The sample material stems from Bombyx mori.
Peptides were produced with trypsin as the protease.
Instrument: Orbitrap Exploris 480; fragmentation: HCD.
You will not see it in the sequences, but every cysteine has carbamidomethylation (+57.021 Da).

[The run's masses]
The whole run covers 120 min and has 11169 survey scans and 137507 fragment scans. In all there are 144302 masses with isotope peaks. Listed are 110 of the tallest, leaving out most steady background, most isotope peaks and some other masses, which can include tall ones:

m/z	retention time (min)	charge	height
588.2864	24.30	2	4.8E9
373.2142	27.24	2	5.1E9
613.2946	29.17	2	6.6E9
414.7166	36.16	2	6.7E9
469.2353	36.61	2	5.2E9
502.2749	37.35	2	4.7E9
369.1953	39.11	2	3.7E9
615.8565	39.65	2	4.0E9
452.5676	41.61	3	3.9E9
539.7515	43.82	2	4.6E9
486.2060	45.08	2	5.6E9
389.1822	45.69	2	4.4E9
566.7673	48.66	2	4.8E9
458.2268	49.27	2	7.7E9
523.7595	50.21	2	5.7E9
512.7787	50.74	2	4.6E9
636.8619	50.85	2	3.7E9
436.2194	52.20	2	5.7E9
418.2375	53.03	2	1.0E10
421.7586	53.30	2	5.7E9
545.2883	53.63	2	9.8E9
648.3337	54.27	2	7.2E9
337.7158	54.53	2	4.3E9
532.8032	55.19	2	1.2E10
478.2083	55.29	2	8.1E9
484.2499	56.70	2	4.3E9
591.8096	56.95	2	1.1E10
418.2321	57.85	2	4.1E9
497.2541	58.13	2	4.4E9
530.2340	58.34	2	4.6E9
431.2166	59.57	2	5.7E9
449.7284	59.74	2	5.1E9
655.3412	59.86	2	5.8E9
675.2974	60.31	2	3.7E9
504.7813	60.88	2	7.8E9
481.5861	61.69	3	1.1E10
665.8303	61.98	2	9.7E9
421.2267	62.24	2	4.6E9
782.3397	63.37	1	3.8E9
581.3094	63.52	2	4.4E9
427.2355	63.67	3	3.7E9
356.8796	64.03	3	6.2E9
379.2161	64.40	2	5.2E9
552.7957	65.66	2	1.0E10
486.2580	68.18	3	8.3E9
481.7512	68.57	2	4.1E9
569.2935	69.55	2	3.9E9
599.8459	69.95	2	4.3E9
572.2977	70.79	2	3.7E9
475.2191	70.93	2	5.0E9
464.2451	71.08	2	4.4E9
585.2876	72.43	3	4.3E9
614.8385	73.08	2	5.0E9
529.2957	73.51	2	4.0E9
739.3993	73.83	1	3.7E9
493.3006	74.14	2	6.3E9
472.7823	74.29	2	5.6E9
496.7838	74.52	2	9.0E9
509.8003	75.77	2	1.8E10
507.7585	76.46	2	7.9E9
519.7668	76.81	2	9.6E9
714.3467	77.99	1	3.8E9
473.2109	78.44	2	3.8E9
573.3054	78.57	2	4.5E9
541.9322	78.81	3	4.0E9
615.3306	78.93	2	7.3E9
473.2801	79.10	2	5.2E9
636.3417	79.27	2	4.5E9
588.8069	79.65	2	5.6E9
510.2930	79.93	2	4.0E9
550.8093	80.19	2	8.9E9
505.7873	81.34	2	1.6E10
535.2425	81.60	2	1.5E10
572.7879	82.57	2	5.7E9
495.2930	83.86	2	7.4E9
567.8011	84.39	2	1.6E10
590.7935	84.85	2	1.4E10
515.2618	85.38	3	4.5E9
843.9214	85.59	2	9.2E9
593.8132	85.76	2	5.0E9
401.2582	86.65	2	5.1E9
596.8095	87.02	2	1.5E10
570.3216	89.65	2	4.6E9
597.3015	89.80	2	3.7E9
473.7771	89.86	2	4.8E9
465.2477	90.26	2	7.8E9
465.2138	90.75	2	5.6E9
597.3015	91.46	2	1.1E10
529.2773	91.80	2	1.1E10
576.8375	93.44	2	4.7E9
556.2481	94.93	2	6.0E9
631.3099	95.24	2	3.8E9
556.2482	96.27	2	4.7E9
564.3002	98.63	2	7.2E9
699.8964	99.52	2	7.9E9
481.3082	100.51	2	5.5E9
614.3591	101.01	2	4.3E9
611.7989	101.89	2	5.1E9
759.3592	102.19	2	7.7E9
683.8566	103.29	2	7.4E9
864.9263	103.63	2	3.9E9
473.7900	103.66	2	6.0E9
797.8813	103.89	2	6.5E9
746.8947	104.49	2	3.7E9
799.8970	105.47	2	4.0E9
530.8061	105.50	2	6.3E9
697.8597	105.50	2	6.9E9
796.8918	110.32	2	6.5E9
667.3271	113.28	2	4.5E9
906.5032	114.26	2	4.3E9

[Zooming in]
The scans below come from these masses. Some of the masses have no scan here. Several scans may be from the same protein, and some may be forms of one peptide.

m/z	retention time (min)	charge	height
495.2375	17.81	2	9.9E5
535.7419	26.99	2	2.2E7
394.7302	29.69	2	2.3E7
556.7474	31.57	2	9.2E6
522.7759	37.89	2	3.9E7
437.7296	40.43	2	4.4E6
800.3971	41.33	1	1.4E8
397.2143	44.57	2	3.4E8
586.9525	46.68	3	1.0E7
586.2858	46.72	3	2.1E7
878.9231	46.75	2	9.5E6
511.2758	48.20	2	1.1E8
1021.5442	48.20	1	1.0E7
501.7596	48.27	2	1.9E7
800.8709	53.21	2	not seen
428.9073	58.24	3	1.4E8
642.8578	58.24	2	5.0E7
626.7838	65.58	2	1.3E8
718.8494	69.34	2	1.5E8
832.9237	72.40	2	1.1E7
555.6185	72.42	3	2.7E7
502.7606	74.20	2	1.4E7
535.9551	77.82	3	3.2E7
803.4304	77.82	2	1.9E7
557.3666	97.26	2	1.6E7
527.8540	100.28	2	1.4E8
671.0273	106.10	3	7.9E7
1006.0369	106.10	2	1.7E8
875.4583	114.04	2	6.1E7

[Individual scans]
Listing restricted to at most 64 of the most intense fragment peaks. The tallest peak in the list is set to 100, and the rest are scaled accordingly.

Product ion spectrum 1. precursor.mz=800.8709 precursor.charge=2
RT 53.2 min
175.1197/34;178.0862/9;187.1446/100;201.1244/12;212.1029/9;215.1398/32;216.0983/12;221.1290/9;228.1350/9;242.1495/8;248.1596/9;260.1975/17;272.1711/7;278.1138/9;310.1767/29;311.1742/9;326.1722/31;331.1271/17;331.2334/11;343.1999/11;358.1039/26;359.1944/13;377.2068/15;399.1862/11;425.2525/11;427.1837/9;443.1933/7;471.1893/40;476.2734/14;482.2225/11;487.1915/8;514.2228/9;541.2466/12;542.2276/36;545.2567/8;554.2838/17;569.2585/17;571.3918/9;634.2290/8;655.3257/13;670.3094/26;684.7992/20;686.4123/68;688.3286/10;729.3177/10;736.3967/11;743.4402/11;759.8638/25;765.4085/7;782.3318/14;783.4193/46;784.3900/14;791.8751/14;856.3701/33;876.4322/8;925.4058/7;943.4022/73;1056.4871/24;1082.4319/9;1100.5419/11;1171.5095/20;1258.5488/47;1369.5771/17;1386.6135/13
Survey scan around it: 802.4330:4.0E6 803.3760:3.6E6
Peak labels:
| m/z | ion |
|---|---|
| 310.1767 | y2 |
| 482.2225 | y4 |
| 569.2585 | y5 |
| 670.3094 | y6 |
| 856.3701 | y8 |
| 943.4022 | y9 |
| 1056.4871 | y10 |
| 1171.5095 | y11 |
| 1258.5488 | y12 |
| 1386.6135 | y13 |
| 215.1398 | b2 |
| 343.1999 | b3 |
| 545.2567 | b5 |
| 782.3318 | y7-NH3 |
| 1369.5771 | y13-NH3 |
| 684.7992 | y13-H2O^2+ |
| 326.1722 | b3-NH3 |
| 784.3900 | b8-H2O |
| 187.1446 | a2 |
| 791.8751 | precursor-H2O^2+ |
| 201.1244 | int IS |
| 216.0983 | int QS |
| 242.1495 | int LQ |
| 331.1271 | int QSD |
Sequences that fit:
1) TLQSDISGETSGDYK (high, 99%)

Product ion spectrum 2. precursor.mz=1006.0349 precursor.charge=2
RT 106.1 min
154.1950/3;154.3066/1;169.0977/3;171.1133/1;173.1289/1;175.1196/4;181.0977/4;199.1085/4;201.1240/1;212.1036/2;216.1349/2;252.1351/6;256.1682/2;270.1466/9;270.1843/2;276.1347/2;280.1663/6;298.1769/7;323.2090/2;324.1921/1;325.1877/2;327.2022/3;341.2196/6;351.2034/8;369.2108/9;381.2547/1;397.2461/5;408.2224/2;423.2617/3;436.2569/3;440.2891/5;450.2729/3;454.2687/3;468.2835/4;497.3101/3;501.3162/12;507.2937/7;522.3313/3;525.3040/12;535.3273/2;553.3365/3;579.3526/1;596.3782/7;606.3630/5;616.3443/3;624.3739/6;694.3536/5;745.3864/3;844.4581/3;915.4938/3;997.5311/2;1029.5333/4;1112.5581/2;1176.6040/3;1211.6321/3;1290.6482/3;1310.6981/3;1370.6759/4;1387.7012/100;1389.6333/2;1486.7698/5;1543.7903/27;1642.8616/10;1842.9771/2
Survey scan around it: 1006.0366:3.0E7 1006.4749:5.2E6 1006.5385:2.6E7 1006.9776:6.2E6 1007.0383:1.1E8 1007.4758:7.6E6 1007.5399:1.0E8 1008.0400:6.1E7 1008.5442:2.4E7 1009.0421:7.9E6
Peak labels:
| m/z | ion |
|---|---|
| 175.1196 | y1 |
| 501.3162 | y5 |
| 616.3443 | y6 |
| 745.3864 | y7 |
| 844.4581 | y8 |
| 915.4938 | y9 |
| 1029.5333 | y10 |
| 1176.6040 | y11 |
| 1290.6482 | y12 |
| 1387.7012 | y13 |
| 694.3536 | y13^2+ |
| 1486.7698 | y14 |
| 1543.7903 | y15 |
| 1642.8616 | y16 |
| 1842.9771 | y18 |
| 169.0977 | b2 |
| 270.1466 | b3 |
| 369.2108 | b4 |
| 468.2835 | b5 |
| 525.3040 | b6 |
| 624.3739 | b7 |
| 1370.6759 | y13-NH3 |
| 252.1351 | b3-H2O |
| 351.2034 | b4-H2O |
| 450.2729 | b5-H2O |
| 507.2937 | b6-H2O |
| 606.3630 | b7-H2O |
| 341.2196 | a4 |
| 440.2891 | a5 |
| 497.3101 | a6 |
| 596.3782 | a7 |
| 997.5311 | precursor-NH3^2+ |
| 171.1133 | int AV |
| 173.1289 | int TV-CO |
| 181.0977 | int PT-H2O |
| 199.1085 | int PT |
| 201.1240 | int TV |
| 212.1036 | int PN |
| 256.1682 | int VVG |
| 280.1663 | int PTV-H2O |
| 298.1769 | int PTV |
| 327.2022 | int AAAL |
| 397.2461 | int PTVV |
| 454.2687 | int PTVVG |
| 553.3365 | int PTVVGV |
Sequences that fit:
1) APTVVGVPNFNAVEDAAALR (high, 99%)

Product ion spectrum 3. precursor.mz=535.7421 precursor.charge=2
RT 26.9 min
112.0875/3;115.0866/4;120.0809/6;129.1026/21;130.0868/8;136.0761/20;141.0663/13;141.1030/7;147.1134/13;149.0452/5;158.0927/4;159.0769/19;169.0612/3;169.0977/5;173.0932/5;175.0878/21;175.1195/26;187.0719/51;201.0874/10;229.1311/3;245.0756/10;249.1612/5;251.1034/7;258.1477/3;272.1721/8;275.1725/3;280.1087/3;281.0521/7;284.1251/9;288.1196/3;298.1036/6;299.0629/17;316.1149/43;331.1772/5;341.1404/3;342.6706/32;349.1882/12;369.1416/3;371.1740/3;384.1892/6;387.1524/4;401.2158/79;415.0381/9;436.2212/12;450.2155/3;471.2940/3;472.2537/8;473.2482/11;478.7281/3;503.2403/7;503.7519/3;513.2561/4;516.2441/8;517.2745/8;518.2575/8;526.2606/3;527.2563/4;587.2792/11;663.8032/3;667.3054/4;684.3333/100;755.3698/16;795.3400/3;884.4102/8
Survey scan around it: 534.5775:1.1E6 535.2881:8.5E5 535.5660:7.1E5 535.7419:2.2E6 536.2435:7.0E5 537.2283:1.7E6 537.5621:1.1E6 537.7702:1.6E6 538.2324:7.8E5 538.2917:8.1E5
Peak labels:
| m/z | ion |
|---|---|
| 175.1195 | y1 |
| 401.2158 | y3 |
| 516.2441 | y4 |
| 587.2792 | y5 |
| 684.3333 | y6 |
| 342.6706 | y6^2+ |
| 755.3698 | y7 |
| 884.4102 | y8 |
| 187.0719 | b2 |
| 316.1149 | b3 |
| 387.1524 | b4 |
| 158.0927 | y1-NH3 |
| 384.1892 | y3-NH3 |
| 667.3054 | y6-NH3 |
| 169.0612 | b2-H2O |
| 298.1036 | b3-H2O |
| 369.1416 | b4-H2O |
| 159.0769 | a2 |
| 288.1196 | a3 |
| 141.1030 | int AP-CO |
| 169.0977 | int AP |
| 173.0932 | int EA-CO |
| 201.0874 | int EA |
| 245.0756 | int DE |
| 284.1251 | int PAD |
| 112.0875 | imm. R-NH3 |
Sequences that fit:
1) ADEAPADPER (high, 99%)

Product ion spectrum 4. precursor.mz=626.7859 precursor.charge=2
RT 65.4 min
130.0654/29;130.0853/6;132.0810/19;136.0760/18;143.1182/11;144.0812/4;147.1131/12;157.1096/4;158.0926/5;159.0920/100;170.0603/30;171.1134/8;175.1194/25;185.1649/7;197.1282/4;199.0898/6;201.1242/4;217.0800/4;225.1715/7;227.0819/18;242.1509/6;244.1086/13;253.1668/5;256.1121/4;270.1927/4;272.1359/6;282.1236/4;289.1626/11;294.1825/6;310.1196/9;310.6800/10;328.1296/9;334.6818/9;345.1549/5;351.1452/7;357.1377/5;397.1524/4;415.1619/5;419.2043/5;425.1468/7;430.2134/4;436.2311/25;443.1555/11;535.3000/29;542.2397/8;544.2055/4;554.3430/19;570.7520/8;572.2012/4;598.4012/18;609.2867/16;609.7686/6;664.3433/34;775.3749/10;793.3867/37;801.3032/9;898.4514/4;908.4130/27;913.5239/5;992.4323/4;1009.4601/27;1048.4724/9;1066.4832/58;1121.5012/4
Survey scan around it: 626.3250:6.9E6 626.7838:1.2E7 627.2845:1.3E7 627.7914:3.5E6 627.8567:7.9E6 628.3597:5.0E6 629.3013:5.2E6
Peak labels:
| m/z | ion |
|---|---|
| 175.1194 | y1 |
| 289.1626 | y2 |
| 436.2311 | y3 |
| 535.3000 | y4 |
| 664.3433 | y5 |
| 793.3867 | y6 |
| 908.4130 | y7 |
| 1009.4601 | y8 |
| 1066.4832 | y9 |
| 244.1086 | b2 |
| 345.1549 | b3 |
| 157.1096 | y1-H2O |
| 158.0926 | y1-NH3 |
| 272.1359 | y2-NH3 |
| 419.2043 | y3-NH3 |
| 775.3749 | y6-H2O |
| 992.4323 | y8-NH3 |
| 1048.4724 | y9-H2O |
| 159.0920 | imm. W |
Sequences that fit:
1) WGTDEEVFNR (high, 99%)

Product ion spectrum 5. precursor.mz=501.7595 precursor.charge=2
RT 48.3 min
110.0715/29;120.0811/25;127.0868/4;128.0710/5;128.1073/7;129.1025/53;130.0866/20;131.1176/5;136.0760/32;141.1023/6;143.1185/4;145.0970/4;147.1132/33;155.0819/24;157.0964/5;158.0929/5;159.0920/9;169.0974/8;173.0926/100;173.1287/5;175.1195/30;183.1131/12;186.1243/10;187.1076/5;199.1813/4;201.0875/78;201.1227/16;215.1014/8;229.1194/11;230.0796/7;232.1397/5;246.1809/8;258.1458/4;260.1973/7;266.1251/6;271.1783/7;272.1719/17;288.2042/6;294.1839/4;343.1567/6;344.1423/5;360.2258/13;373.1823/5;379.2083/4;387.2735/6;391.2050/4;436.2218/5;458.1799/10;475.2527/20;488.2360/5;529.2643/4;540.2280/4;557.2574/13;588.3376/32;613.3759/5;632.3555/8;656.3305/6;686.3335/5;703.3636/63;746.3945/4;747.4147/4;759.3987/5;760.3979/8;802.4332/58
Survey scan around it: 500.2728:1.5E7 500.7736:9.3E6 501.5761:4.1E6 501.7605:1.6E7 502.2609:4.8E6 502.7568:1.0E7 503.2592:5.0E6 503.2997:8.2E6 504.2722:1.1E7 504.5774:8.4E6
Peak labels:
| m/z | ion |
|---|---|
| 147.1132 | y1 |
| 246.1809 | y2 |
| 360.2258 | y3 |
| 475.2527 | y4 |
| 588.3376 | y5 |
| 703.3636 | y6 |
| 802.4332 | y7 |
| 201.0875 | b2 |
| 129.1025 | y1-H2O |
| 130.0866 | y1-NH3 |
| 686.3335 | y6-NH3 |
| 173.0926 | a2 |
| 187.1076 | int VD-CO |
| 201.1227 | int EV-CO |
| 215.1014 | int VD |
| 229.1194 | int EV |
| 230.0796 | int DN |
Sequences that fit:
1) AEVDLDNVK (high, 99%)

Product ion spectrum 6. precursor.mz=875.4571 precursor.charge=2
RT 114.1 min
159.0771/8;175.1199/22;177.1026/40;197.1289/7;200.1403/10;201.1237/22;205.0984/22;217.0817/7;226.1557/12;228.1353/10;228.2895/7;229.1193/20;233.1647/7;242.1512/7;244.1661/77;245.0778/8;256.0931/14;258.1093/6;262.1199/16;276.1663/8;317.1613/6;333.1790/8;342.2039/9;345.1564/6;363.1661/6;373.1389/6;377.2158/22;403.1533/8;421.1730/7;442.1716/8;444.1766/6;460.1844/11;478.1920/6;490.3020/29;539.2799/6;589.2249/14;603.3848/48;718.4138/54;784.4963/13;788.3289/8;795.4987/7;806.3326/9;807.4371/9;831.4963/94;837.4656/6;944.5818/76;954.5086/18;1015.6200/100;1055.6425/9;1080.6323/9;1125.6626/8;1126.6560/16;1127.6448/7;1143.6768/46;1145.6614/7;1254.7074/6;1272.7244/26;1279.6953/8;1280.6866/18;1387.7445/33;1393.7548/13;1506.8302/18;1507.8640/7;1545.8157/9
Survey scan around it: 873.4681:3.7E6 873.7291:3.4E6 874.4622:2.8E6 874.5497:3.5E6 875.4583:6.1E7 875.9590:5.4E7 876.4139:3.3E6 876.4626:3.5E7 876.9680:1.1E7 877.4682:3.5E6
Peak labels:
| m/z | ion |
|---|---|
| 175.1199 | y1 |
| 276.1663 | y2 |
| 377.2158 | y3 |
| 490.3020 | y4 |
| 603.3848 | y5 |
| 718.4138 | y6 |
| 831.4963 | y7 |
| 944.5818 | y8 |
| 1015.6200 | y9 |
| 1143.6768 | y10 |
| 1272.7244 | y11 |
| 1387.7445 | y12 |
| 1545.8157 | y14 |
| 205.0984 | b2 |
| 262.1199 | b3 |
| 363.1661 | b4 |
| 478.1920 | b5 |
| 806.3326 | b8 |
| 1125.6626 | y10-H2O |
| 1126.6560 | y10-NH3 |
| 1254.7074 | y11-H2O |
| 345.1564 | b4-H2O |
| 460.1844 | b5-H2O |
| 589.2249 | b6-H2O |
| 788.3289 | b8-H2O |
| 177.1026 | a2 |
| 159.0771 | int GT |
| 201.1237 | int ID-CO |
| 217.0817 | int TD |
| 229.1193 | int ID |
| 245.0778 | int DE |
| 258.1093 | int EQ |
| 342.2039 | int IID |
| 373.1389 | int DEQ |
| 421.1730 | int FGTD |
| 444.1766 | int DEQA |
Sequences that fit:
1) GFGTDEQAIIDILTTR (high, 99%)

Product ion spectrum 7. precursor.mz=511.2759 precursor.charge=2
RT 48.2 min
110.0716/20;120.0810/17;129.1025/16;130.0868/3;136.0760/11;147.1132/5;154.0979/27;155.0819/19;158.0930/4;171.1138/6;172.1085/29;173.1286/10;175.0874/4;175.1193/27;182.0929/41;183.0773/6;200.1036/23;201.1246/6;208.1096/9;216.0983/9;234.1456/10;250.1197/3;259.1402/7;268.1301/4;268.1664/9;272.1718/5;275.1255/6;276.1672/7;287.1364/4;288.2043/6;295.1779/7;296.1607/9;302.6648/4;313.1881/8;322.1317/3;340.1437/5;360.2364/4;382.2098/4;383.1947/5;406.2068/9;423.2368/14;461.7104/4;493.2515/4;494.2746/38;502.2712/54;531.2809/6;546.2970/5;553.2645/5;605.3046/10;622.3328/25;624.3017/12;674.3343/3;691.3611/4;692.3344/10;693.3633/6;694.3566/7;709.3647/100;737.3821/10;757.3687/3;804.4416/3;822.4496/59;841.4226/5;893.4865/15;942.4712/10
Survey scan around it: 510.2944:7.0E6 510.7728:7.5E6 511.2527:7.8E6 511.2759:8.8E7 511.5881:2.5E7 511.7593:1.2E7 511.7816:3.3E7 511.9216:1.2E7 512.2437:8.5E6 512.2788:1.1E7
Peak labels:
| m/z | ion |
|---|---|
| 175.1193 | y1 |
| 276.1672 | y2 |
| 423.2368 | y3 |
| 494.2746 | y4 |
| 622.3328 | y5 |
| 709.3647 | y6 |
| 822.4496 | y7 |
| 893.4865 | y8 |
| 200.1036 | b2 |
| 313.1881 | b3 |
| 158.0930 | y1-NH3 |
| 259.1402 | y2-NH3 |
| 406.2068 | y3-NH3 |
| 605.3046 | y5-NH3 |
| 302.6648 | y5-H2O^2+ |
| 691.3611 | y6-H2O |
| 692.3344 | y6-NH3 |
| 804.4416 | y7-H2O |
| 182.0929 | b2-H2O |
| 183.0773 | b2-NH3 |
| 295.1779 | b3-H2O |
| 296.1607 | b3-NH3 |
| 382.2098 | b4-H2O |
| 383.1947 | b4-NH3 |
| 172.1085 | a2 |
| 502.2712 | precursor-H2O^2+ |
| 173.1286 | int IS-CO |
| 201.1246 | int IS |
| 216.0983 | int SQ |
| 287.1364 | int SQA |
| 120.0810 | imm. F |
Sequences that fit:
1) QAISQAFTR (high, 99%)

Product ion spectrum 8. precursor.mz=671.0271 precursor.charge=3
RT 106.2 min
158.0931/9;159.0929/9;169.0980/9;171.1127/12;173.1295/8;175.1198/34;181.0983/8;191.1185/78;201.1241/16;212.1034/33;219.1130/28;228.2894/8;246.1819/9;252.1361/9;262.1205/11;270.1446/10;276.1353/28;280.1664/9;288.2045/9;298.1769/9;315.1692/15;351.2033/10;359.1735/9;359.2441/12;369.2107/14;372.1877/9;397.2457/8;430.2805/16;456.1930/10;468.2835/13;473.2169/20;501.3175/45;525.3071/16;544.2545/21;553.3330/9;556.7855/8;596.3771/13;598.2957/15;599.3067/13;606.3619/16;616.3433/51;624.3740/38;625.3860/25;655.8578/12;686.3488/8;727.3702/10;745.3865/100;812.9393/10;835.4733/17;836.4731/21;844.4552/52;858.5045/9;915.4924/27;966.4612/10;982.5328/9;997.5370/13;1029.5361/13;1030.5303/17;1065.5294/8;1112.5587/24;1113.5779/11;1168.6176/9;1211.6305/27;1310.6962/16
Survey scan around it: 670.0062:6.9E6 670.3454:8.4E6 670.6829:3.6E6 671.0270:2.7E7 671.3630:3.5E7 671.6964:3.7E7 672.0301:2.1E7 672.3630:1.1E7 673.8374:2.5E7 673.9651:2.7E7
The same neutral mass as scan 2, at another charge and at about the same time. The peaks in common include scan 2's b7, y1, y5, y6, y7, y8, y9 and y10.
Peak labels:
| m/z | ion |
|---|---|
| 175.1198 | y1 |
| 288.2045 | y2 |
| 359.2441 | y3 |
| 430.2805 | y4 |
| 501.3175 | y5 |
| 616.3433 | y6 |
| 745.3865 | y7 |
| 844.4552 | y8 |
| 915.4924 | y9 |
| 1029.5361 | y10 |
| 169.0980 | b2 |
| 270.1446 | b3 |
| 369.2107 | b4 |
| 468.2835 | b5 |
| 525.3071 | b6 |
| 624.3740 | b7 |
| 835.4733 | b9 |
| 982.5328 | b10 |
| 158.0931 | y1-NH3 |
| 727.3702 | y7-H2O |
| 252.1361 | b3-H2O |
| 351.2033 | b4-H2O |
| 606.3619 | b7-H2O |
| 596.3771 | a7 |
| 171.1127 | int AV |
| 173.1295 | int TV-CO |
| 201.1241 | int TV |
| 212.1034 | int PN |
| 262.1205 | int NF |
| 280.1664 | int PTV-H2O |
| 298.1769 | int PTV |
| 359.1735 | int PNF |
| 397.2457 | int PTVV |
| 473.2169 | int PNFN |
| 544.2545 | int PNFNA |
| 553.3330 | int PTVVGV |
| 1030.5303 | y10 13C |
Sequences that fit:
1) APTVVGVPNFNAVEDAAALR (high, 99%)

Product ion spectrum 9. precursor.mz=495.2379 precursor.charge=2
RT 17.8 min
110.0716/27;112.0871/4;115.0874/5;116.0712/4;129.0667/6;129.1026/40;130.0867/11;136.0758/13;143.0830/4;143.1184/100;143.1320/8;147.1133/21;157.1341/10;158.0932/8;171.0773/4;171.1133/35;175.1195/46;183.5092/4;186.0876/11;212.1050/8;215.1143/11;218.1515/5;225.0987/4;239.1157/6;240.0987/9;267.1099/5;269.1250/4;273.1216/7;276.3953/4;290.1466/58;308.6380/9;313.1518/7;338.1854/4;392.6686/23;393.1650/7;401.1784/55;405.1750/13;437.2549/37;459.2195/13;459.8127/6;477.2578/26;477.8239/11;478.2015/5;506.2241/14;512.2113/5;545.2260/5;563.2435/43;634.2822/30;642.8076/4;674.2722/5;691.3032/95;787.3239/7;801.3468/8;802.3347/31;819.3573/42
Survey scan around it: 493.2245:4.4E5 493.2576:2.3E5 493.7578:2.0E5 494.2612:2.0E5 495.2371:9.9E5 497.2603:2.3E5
Peak labels:
| m/z | ion |
|---|---|
| 175.1195 | y1 |
| 290.1466 | y2 |
| 405.1750 | y3 |
| 506.2241 | y4 |
| 563.2435 | y5 |
| 634.2822 | y6 |
| 691.3032 | y7 |
| 819.3573 | y8 |
| 171.1133 | b2 |
| 158.0932 | y1-NH3 |
| 273.1216 | y2-NH3 |
| 308.6380 | y6-H2O^2+ |
| 674.2722 | y7-NH3 |
| 801.3468 | y8-H2O |
| 802.3347 | y8-NH3 |
| 401.1784 | y8-H2O^2+ |
| 338.1854 | b4-H2O |
| 143.1184 | a2 |
| 129.0667 | int GA |
| 186.0876 | int QG |
| 112.0871 | imm. R-NH3 |
Sequences that fit:
1) AVQGAGTDDR (high, 99%)

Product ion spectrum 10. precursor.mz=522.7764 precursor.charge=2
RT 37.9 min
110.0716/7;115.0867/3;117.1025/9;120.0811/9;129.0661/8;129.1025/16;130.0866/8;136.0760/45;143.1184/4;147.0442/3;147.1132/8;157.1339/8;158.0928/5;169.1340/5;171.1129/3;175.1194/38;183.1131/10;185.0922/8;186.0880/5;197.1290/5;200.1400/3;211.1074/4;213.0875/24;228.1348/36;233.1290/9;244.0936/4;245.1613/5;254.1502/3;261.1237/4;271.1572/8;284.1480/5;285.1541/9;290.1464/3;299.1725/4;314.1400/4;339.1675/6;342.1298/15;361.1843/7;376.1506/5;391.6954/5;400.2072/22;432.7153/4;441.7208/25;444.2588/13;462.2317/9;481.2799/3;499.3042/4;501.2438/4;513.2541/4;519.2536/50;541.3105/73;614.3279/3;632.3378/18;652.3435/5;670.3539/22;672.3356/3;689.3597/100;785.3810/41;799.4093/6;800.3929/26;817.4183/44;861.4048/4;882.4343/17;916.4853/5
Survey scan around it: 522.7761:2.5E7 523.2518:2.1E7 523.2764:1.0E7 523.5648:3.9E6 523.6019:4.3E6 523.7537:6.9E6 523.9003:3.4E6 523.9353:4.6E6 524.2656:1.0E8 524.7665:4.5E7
Peak labels:
| m/z | ion |
|---|---|
| 175.1194 | y1 |
| 290.1464 | y2 |
| 361.1843 | y3 |
| 462.2317 | y4 |
| 519.2536 | y5 |
| 632.3378 | y6 |
| 689.3597 | y7 |
| 817.4183 | y8 |
| 916.4853 | y9 |
| 129.0661 | b2 |
| 228.1348 | b3 |
| 158.0928 | y1-NH3 |
| 501.2438 | y5-H2O |
| 614.3279 | y6-H2O |
| 672.3356 | y7-NH3 |
| 799.4093 | y8-H2O |
| 800.3929 | y8-NH3 |
| 400.2072 | y8-H2O^2+ |
| 339.1675 | b4-NH3 |
| 200.1400 | a3 |
| 143.1184 | int AV-CO |
| 171.1129 | int AV |
| 186.0880 | int QG |
| 285.1541 | int VQG |
| 299.1725 | int AVQ |
Sequences that fit:
1) GAVQGLGTADR (high, 99%)
Probably mixed in: YPDEPPTAR, 2+, precursor 523.25. Ions: b2 261.1237, b3 376.1506, y4 444.2588, y5 541.3105, y6 670.3539, y7 785.3810, y8 882.4343

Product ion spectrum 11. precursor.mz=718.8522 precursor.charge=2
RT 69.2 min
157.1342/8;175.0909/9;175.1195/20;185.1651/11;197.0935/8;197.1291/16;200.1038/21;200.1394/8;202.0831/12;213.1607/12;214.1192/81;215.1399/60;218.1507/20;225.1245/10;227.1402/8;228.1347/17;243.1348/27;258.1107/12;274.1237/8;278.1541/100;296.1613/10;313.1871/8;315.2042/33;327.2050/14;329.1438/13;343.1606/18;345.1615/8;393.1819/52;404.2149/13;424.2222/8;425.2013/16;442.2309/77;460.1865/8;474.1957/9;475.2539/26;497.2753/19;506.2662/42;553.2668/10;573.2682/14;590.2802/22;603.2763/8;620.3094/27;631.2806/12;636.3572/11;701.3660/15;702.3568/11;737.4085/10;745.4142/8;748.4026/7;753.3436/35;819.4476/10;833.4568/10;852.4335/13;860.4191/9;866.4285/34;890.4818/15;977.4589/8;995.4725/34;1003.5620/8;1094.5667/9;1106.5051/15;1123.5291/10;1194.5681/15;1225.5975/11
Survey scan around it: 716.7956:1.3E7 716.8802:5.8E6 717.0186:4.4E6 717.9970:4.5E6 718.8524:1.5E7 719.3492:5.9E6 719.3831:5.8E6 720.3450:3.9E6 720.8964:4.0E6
Peak labels:
| m/z | ion |
|---|---|
| 218.1507 | y2 |
| 404.2149 | y4 |
| 475.2539 | y5 |
| 590.2802 | y6 |
| 753.3436 | y7 |
| 866.4285 | y8 |
| 995.4725 | y9 |
| 1123.5291 | y10 |
| 1194.5681 | y11 |
| 243.1348 | b2 |
| 442.2309 | b4 |
| 200.1394 | y2-H2O |
| 977.4589 | y9-H2O |
| 1106.5051 | y10-NH3 |
| 225.1245 | b2-H2O |
| 296.1613 | b3-H2O |
| 424.2222 | b4-H2O |
| 425.2013 | b4-NH3 |
| 553.2668 | b5-H2O |
| 215.1399 | a2 |
| 258.1107 | int AGE |
| 313.1871 | int LAQ |
| 329.1438 | int AQE |
Sequences that fit:
1) ELAQELYDAGEAK (high, 99%)

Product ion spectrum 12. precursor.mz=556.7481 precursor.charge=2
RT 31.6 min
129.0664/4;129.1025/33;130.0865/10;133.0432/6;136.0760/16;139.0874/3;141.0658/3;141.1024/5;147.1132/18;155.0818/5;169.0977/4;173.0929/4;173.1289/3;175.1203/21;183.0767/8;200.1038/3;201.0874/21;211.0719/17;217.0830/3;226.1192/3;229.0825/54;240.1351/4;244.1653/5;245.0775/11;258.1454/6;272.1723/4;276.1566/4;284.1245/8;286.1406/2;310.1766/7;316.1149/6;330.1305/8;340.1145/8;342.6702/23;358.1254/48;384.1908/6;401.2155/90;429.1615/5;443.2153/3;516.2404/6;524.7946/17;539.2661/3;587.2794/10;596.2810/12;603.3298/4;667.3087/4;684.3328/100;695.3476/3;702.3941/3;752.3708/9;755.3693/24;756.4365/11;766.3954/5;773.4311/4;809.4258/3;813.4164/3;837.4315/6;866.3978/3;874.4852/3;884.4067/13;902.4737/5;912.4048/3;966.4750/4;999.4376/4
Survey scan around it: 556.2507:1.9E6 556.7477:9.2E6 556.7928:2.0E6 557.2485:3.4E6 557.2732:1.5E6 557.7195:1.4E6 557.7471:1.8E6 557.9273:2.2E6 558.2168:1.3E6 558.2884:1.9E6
Compared with scan 3, this peptide measures about 42.01 Da heavier. The peaks in common include scan 3's y1, y3, y4, y5, y6, y6^2+, y7 and y8. Shifted by that mass: scan 3's b2 to 229.0825, b3 to 358.1254, b4 to 429.1615.
Peak labels:
| m/z | ion |
|---|---|
| 175.1203 | y1 |
| 401.2155 | y3 |
| 516.2404 | y4 |
| 587.2794 | y5 |
| 684.3328 | y6 |
| 342.6702 | y6^2+ |
| 755.3693 | y7 |
| 884.4067 | y8 |
| 999.4376 | y9 |
| 229.0825 | b2 |
| 358.1254 | b3 |
| 429.1615 | b4 |
| 384.1908 | y3-NH3 |
| 667.3087 | y6-NH3 |
| 866.3978 | y8-H2O |
| 211.0719 | b2-H2O |
| 340.1145 | b3-H2O |
| 201.0874 | a2 |
| 330.1305 | a3 |
| 141.1024 | int AP-CO |
| 169.0977 | int AP |
| 217.0830 | int DE-CO |
| 240.1351 | int APA |
| 245.0775 | int DE |
| 284.1245 | int PAD |
| 316.1149 | int DEA |
Sequences that fit:
1) [+42.0106]-ADEAPADPER (fairly high, 85%)
2) none of these (very low, 15%)

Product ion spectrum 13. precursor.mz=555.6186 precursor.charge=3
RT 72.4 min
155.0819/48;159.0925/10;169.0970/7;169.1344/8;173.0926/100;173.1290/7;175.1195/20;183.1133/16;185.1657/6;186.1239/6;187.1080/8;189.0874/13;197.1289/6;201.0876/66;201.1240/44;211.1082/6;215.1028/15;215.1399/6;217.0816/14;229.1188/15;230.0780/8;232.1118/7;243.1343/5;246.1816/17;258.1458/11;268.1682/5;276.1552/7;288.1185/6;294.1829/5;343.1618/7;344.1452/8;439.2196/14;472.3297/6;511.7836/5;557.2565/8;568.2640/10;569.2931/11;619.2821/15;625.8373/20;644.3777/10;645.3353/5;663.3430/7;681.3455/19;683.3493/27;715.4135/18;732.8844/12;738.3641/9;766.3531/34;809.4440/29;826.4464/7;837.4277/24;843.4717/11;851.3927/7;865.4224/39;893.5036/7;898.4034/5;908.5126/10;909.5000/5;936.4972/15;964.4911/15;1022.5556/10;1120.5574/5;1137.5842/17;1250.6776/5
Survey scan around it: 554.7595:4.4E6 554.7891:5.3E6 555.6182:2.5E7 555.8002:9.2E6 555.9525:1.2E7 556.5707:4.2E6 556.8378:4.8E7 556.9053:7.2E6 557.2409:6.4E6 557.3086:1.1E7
Relative to scan 5, the neutral mass is about 662.33 Da heavier. Shared peaks include scan 5's b2. Shifted by that mass: scan 5's y1 to 809.4440 (y6 here), y2 to 908.5126 (y7 here), y3 to 1022.5556 (y8 here), y4 to 1137.5842 (y9 here), y5 to 1250.6776 (y10 here).
Peak labels:
| m/z | ion |
|---|---|
| 276.1552 | y2 |
| 439.2196 | y3 |
| 568.2640 | y4 |
| 681.3455 | y5 |
| 809.4440 | y6 |
| 908.5126 | y7 |
| 1022.5556 | y8 |
| 511.7836 | y8^2+ |
| 1137.5842 | y9 |
| 569.2931 | y9^2+ |
| 1250.6776 | y10 |
| 625.8373 | y10^2+ |
| 683.3493 | y11^2+ |
| 732.8844 | y12^2+ |
| 201.0876 | b2 |
| 258.1458 | y2-H2O |
| 211.1082 | y3-H2O^2+ |
| 663.3430 | y5-H2O |
| 1120.5574 | y9-NH3 |
| 173.0926 | a2 |
| 187.1080 | int VD-CO |
| 201.1240 | int EV-CO |
| 215.1028 | int VD |
| 215.1399 | int LE-CO |
| 229.1188 | int EV |
| 230.0780 | int DN |
| 243.1343 | int LE |
| 343.1618 | int LDN |
| 344.1452 | int EVD |
Sequences that fit:
1) AEVDLDNVKLEYEK (high, 99%)

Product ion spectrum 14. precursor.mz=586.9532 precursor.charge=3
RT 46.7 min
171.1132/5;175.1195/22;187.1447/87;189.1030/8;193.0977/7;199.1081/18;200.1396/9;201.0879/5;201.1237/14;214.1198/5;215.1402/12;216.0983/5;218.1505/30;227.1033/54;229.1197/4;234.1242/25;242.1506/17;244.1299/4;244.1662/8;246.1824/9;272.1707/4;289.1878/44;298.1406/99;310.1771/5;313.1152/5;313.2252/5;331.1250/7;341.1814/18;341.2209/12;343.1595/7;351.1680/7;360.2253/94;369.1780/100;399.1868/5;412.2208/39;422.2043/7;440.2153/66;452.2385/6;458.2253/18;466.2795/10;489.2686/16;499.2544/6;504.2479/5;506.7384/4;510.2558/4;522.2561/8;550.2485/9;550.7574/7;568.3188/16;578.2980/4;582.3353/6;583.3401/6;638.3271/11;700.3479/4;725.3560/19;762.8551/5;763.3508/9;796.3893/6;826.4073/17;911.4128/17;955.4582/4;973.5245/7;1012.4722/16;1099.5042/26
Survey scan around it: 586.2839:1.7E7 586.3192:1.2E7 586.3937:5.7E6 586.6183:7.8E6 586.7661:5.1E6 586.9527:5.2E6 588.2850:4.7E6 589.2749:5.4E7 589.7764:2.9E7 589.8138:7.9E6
Peak labels:
| m/z | ion |
|---|---|
| 175.1195 | y1 |
| 466.2795 | y3 |
| 638.3271 | y5 |
| 725.3560 | y6 |
| 826.4073 | y7 |
| 955.4582 | y8 |
| 1012.4722 | y9 |
| 506.7384 | y9^2+ |
| 1099.5042 | y10 |
| 550.2485 | y10^2+ |
| 215.1402 | b2 |
| 762.8551 | y14-H2O^2+ |
| 763.3508 | y14-NH3^2+ |
| 412.2208 | b4-H2O |
| 187.1447 | a2 |
| 313.1152 | int QSD-H2O |
| 331.1250 | int QSD |
Sequences that fit:
1) TLQSDISGETSGDYKR picked at isotope +2 (high, 99%)

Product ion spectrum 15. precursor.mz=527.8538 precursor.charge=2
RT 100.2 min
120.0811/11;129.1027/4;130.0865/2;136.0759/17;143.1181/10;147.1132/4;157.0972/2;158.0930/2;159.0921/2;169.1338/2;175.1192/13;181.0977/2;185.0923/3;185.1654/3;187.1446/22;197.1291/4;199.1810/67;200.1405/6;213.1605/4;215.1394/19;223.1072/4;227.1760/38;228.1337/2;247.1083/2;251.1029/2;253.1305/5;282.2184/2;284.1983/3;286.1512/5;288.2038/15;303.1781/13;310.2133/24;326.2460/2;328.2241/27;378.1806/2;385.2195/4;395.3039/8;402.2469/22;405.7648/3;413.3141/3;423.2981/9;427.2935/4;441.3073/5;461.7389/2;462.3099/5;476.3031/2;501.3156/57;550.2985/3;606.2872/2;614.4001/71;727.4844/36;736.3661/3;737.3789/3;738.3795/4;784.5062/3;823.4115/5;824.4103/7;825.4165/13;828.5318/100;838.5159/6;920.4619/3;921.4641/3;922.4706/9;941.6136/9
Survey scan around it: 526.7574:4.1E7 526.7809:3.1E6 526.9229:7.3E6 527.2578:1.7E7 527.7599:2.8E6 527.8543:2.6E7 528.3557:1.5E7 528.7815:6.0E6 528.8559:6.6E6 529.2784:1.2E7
Peak labels:
| m/z | ion |
|---|---|
| 175.1192 | y1 |
| 303.1781 | y3 |
| 402.2469 | y4 |
| 501.3156 | y5 |
| 614.4001 | y6 |
| 727.4844 | y7 |
| 828.5318 | y8 |
| 941.6136 | y9 |
| 227.1760 | b2 |
| 328.2241 | b3 |
| 441.3073 | b4 |
| 158.0930 | y1-NH3 |
| 286.1512 | y3-NH3 |
| 385.2195 | y4-NH3 |
| 405.7648 | y8-H2O^2+ |
| 462.3099 | y9-H2O^2+ |
| 310.2133 | b3-H2O |
| 423.2981 | b4-H2O |
| 199.1810 | a2 |
| 413.3141 | a4 |
| 129.1027 | int VG-CO |
| 157.0972 | int VG |
| 185.1654 | int IV-CO |
| 187.1446 | int LT-CO |
| 197.1291 | int LT-H2O |
| 213.1605 | int IV |
| 215.1394 | int LT |
| 228.1337 | int VGA |
| 326.2460 | int LIV |
| 427.2935 | int TLIV |
Sequences that fit:
1) LLTLIVVGAR (high, 99%)

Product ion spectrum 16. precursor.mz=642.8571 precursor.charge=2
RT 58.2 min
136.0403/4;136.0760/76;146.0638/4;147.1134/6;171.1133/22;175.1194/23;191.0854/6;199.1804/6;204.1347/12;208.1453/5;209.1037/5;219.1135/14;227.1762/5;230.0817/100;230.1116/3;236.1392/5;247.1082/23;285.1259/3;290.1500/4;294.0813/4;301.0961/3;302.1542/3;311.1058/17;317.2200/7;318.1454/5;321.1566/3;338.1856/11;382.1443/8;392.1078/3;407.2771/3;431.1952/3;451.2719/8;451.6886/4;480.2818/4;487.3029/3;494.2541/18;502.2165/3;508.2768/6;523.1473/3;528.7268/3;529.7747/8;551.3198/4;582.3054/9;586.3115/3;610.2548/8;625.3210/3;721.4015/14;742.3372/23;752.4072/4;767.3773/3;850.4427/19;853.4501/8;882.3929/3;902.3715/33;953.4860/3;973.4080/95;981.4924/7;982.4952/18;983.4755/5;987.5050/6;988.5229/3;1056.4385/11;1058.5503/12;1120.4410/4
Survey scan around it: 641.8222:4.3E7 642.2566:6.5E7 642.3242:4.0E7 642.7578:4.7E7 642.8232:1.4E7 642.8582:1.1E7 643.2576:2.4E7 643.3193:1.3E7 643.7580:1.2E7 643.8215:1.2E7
Peak labels:
| m/z | ion |
|---|---|
| 175.1194 | y1 |
| 487.3029 | y4 |
| 721.4015 | y6 |
| 850.4427 | y7 |
| 987.5050 | y8 |
| 494.2541 | y8^2+ |
| 1058.5503 | y9 |
| 529.7747 | y9^2+ |
| 586.3115 | y10^2+ |
| 227.1762 | b2 |
| 199.1804 | a2 |
Sequences that fit:
1) ILAHESFAQLR (high, 99%)

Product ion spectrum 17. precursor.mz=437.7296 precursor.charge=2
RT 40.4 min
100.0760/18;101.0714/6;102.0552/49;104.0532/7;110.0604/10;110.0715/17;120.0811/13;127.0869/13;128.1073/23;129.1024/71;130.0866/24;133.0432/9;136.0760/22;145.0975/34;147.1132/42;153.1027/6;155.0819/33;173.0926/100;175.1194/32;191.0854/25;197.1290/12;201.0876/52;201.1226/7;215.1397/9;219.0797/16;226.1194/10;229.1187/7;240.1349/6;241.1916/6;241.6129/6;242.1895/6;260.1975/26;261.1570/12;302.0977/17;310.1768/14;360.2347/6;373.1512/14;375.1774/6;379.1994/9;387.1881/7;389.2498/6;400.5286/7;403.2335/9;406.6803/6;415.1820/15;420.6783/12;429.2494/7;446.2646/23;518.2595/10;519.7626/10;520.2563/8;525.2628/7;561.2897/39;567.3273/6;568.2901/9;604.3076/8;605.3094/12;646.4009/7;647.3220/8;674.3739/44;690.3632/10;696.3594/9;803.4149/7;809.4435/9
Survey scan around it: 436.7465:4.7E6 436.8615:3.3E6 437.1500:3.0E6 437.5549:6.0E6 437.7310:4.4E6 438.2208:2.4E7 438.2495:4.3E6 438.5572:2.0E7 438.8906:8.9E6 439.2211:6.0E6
Peak labels:
| m/z | ion |
|---|---|
| 147.1132 | y1 |
| 260.1975 | y2 |
| 446.2646 | y4 |
| 561.2897 | y5 |
| 674.3739 | y6 |
| 803.4149 | y7 |
| 201.0876 | b2 |
| 129.1024 | y1-H2O |
| 130.0866 | y1-NH3 |
| 242.1895 | y2-H2O |
| 173.0926 | a2 |
| 302.0977 | int DGE |
| 415.1820 | int EIDG |
| 102.0552 | imm. E |
Sequences that fit:
1) AEIDGELK (high, 98%)

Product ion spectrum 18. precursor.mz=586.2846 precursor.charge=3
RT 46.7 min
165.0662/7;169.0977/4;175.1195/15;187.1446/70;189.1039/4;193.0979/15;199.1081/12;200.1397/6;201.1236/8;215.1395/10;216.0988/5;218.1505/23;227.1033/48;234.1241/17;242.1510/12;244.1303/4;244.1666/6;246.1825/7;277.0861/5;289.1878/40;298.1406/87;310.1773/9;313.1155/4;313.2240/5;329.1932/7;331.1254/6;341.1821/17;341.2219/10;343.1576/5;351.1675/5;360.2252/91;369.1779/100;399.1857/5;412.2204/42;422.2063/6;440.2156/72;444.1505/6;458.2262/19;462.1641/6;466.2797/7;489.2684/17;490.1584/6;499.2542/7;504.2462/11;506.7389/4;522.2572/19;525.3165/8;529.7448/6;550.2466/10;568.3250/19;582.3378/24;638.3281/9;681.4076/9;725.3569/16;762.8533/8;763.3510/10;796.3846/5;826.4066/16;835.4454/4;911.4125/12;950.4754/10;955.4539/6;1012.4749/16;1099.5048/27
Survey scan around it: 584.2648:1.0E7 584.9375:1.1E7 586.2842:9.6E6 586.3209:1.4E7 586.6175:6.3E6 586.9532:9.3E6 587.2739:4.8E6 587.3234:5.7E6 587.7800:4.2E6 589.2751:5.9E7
Against scan 1, this peptide measures about 156.10 Da heavier. The peaks in common include that scan's b2. Shifted by that mass: scan 1's y2 to 466.2797 (y3 here), y4 to 638.3281 (y5 here), y5 to 725.3569 (y6 here), y6 to 826.4066 (y7 here), y8 to 1012.4749 (y9 here).
Peak labels:
| m/z | ion |
|---|---|
| 175.1195 | y1 |
| 466.2797 | y3 |
| 638.3281 | y5 |
| 725.3569 | y6 |
| 826.4066 | y7 |
| 955.4539 | y8 |
| 1012.4749 | y9 |
| 506.7389 | y9^2+ |
| 1099.5048 | y10 |
| 215.1395 | b2 |
| 762.8533 | y14-H2O^2+ |
| 763.3510 | y14-NH3^2+ |
| 412.2204 | b4-H2O |
| 187.1446 | a2 |
| 313.1155 | int QSD-H2O |
| 331.1254 | int QSD |
Sequences that fit:
1) TLQSDISGETSGDYKR (high, 99%)

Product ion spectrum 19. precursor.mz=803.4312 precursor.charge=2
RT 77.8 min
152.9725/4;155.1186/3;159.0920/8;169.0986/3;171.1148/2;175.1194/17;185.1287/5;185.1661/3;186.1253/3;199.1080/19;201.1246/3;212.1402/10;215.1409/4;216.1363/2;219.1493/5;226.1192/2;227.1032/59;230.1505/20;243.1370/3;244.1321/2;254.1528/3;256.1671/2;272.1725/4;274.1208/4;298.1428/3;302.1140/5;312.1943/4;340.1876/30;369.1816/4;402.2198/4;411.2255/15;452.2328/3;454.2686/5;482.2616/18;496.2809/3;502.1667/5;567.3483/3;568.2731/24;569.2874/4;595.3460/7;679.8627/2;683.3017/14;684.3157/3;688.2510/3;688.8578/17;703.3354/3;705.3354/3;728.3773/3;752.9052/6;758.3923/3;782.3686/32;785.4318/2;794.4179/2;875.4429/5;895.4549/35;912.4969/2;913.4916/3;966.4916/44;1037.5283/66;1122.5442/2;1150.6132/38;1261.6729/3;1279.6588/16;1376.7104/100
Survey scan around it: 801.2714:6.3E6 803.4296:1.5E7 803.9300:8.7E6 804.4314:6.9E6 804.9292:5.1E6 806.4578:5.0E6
Peak labels:
| m/z | ion |
|---|---|
| 175.1194 | y1 |
| 568.2731 | y4 |
| 683.3017 | y5 |
| 782.3686 | y6 |
| 895.4549 | y7 |
| 966.4916 | y8 |
| 1037.5283 | y9 |
| 1150.6132 | y10 |
| 1279.6588 | y11 |
| 1376.7104 | y12 |
| 688.8578 | y12^2+ |
| 752.9052 | y13^2+ |
| 230.1505 | b2 |
| 212.1402 | b2-H2O |
| 794.4179 | precursor-H2O^2+ |
| 185.1287 | int IA |
| 199.1080 | int PE-CO |
| 215.1409 | int EI-CO |
| 227.1032 | int PE |
| 243.1370 | int EI |
| 256.1671 | int IAA |
| 340.1876 | int PEI |
| 411.2255 | int PEIA |
| 482.2616 | int PEIAA |
| 595.3460 | int PEIAAI |
Sequences that fit:
1) TKPEIAAIVDTYER (high, 99%)

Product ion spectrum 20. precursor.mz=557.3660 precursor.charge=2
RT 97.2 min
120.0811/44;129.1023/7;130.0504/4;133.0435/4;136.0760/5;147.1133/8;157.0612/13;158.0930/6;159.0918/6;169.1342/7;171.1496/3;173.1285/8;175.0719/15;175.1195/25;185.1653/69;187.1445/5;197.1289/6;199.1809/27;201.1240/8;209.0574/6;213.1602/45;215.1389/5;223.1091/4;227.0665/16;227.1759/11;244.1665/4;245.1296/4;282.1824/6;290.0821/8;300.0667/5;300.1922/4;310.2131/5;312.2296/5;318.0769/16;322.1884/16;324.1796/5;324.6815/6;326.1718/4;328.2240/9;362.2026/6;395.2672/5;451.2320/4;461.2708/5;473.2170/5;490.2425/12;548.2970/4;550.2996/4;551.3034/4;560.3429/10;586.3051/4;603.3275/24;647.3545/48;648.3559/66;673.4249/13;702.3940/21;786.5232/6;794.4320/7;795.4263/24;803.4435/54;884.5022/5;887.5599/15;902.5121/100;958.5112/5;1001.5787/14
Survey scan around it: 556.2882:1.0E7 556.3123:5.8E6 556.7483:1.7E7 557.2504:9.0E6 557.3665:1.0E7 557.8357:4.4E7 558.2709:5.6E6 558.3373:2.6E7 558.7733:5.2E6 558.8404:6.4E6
Peak labels:
| m/z | ion |
|---|---|
| 147.1133 | y1 |
| 362.2026 | y4 |
| 461.2708 | y5 |
| 560.3429 | y6 |
| 673.4249 | y7 |
| 887.5599 | y9 |
| 227.1759 | b2 |
| 328.2240 | b3 |
| 129.1023 | y1-H2O |
| 201.1240 | y2-NH3 |
| 310.2131 | b3-H2O |
| 199.1809 | a2 |
Sequences that fit:
1) LLTLIVVSGAK (fairly high, 90%)

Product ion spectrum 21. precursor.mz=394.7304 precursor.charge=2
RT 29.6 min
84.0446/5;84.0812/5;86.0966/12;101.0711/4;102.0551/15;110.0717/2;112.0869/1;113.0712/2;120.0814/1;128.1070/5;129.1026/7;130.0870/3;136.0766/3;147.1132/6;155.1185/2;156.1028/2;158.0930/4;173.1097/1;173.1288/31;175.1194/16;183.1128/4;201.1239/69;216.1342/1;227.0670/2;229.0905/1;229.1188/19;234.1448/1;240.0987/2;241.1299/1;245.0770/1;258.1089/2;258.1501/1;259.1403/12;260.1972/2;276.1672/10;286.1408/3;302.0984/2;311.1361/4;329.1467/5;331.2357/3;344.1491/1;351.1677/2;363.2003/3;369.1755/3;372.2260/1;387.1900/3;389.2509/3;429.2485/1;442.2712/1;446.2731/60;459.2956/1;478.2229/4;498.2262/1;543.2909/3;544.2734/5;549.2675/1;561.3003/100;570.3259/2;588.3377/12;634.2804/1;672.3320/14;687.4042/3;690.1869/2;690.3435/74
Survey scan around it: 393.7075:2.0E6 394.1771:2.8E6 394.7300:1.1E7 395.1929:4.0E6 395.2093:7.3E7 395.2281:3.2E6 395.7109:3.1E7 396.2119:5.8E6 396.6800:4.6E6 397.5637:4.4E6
Peak labels:
| m/z | ion |
|---|---|
| 147.1132 | y1 |
| 260.1972 | y2 |
| 331.2357 | y3 |
| 459.2956 | y4 |
| 588.3377 | y5 |
| 687.4042 | y6 |
| 201.1239 | b2 |
| 129.1026 | y1-H2O |
| 130.0870 | y1-NH3 |
| 442.2712 | y4-NH3 |
| 570.3259 | y5-H2O |
| 183.1128 | b2-H2O |
| 173.1288 | a2 |
| 311.1361 | int EQA-H2O |
| 329.1467 | int EQA |
| 84.0446 | imm. E-H2O |
| 84.0812 | imm. K-NH3 |
| 86.0966 | imm. L/I |
| 101.0711 | imm. Q |
| 102.0551 | imm. E |
Sequences that fit:
1) TVEQAIK (high, 99%)

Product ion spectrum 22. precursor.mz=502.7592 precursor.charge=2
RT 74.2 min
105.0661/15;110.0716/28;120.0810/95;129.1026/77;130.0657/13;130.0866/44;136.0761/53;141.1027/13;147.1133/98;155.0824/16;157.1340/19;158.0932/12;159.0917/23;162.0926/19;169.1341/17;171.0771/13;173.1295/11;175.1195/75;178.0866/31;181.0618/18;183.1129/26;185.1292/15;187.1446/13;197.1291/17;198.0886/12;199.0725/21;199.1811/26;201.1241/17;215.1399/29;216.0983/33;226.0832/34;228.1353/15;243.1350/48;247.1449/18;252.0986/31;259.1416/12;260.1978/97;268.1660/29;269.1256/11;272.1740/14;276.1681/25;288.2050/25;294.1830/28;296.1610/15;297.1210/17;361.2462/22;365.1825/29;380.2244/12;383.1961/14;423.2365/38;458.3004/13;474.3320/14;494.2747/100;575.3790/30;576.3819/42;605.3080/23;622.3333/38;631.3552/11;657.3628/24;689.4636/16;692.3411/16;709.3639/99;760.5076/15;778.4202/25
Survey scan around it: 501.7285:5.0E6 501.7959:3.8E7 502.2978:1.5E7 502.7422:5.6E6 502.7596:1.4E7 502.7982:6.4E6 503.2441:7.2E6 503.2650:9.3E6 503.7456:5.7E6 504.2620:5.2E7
Compared with scan 7, the neutral mass is about 17.03 Da lighter. The peaks in common include scan 7's y1, y2, y3, y4, y5 and y6. Moved by the same mass: scan 7's b3 to 296.1610.
Peak labels:
| m/z | ion |
|---|---|
| 175.1195 | y1 |
| 276.1681 | y2 |
| 423.2365 | y3 |
| 494.2747 | y4 |
| 622.3333 | y5 |
| 709.3639 | y6 |
| 296.1610 | b3 |
| 383.1961 | b4 |
| 158.0932 | y1-NH3 |
| 259.1416 | y2-NH3 |
| 605.3080 | y5-NH3 |
| 692.3411 | y6-NH3 |
| 365.1825 | b4-H2O |
| 155.0824 | a2 |
| 268.1660 | a3 |
| 120.0810 | imm. F |
Sequences that fit:
1) [-17.0265]-QAISQAFTR (fairly high, 90%)

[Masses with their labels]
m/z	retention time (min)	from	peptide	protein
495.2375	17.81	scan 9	AVQGAGTDDR	Annexin (A0A8R2CAF2)
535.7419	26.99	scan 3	ADEAPADPER	Annexin (A0A8R2CAF2)
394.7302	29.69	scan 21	TVEQAIK	Annexin (A0A8R2CAF2)
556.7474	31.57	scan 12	[+42.0106]-ADEAPADPER	Annexin (A0A8R2CAF2)
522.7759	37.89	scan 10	GAVQGLGTADR	a variant or close relative of Annexin (A0A8R2CAF2)
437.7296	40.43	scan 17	AEIDGELK	Annexin (A0A8R2CAF2)
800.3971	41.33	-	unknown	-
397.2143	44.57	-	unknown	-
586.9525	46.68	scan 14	TLQSDISGETSGDYKR picked at isotope +2	Annexin (A0A8R2CAF2)
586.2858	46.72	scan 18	TLQSDISGETSGDYKR	Annexin (A0A8R2CAF2)
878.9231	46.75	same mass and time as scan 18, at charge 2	TLQSDISGETSGDYKR	Annexin (A0A8R2CAF2)
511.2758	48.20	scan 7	QAISQAFTR	Annexin (A0A8R2CAF2)
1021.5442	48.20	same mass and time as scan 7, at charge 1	QAISQAFTR	Annexin (A0A8R2CAF2)
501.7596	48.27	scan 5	AEVDLDNVK	Annexin (A0A8R2CAF2)
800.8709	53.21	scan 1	TLQSDISGETSGDYK	Annexin (A0A8R2CAF2)
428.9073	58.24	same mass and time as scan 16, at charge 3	ILAHESFAQLR	Annexin (A0A8R2CAF2)
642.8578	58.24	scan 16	ILAHESFAQLR	Annexin (A0A8R2CAF2)
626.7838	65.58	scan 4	WGTDEEVFNR	Annexin (A0A8R2CAF2)
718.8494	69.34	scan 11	ELAQELYDAGEAK	Annexin (A0A8R2CAF2)
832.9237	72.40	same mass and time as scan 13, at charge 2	AEVDLDNVKLEYEK	Annexin (A0A8R2CAF2)
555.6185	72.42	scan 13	AEVDLDNVKLEYEK	Annexin (A0A8R2CAF2)
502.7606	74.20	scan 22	[-17.0265]-QAISQAFTR	Annexin (A0A8R2CAF2)
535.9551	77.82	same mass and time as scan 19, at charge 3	TKPEIAAIVDTYER	Annexin (A0A8R2CAF2)
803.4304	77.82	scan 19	TKPEIAAIVDTYER	Annexin (A0A8R2CAF2)
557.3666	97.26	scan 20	LLTLIVVSGAK	Annexin (A0A8R2CAF2)
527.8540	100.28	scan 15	LLTLIVVGAR	a variant or close relative of Annexin (A0A8R2CAF2)
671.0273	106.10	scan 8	APTVVGVPNFNAVEDAAALR	Annexin (A0A8R2CAF2)
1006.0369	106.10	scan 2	APTVVGVPNFNAVEDAAALR	Annexin (A0A8R2CAF2)
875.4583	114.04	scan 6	GFGTDEQAIIDILTTR	Annexin (A0A8R2CAF2)

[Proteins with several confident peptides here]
- Scans 1, 2, 3, 4, 5, 6, 7, 8, 9, 10, 11, 12, 13, 14, 15, 16, 17, 18, 19, 20, 21 and 22: 18 peptides of Annexin (778459, A0A8R2CAF2) or of its close relatives.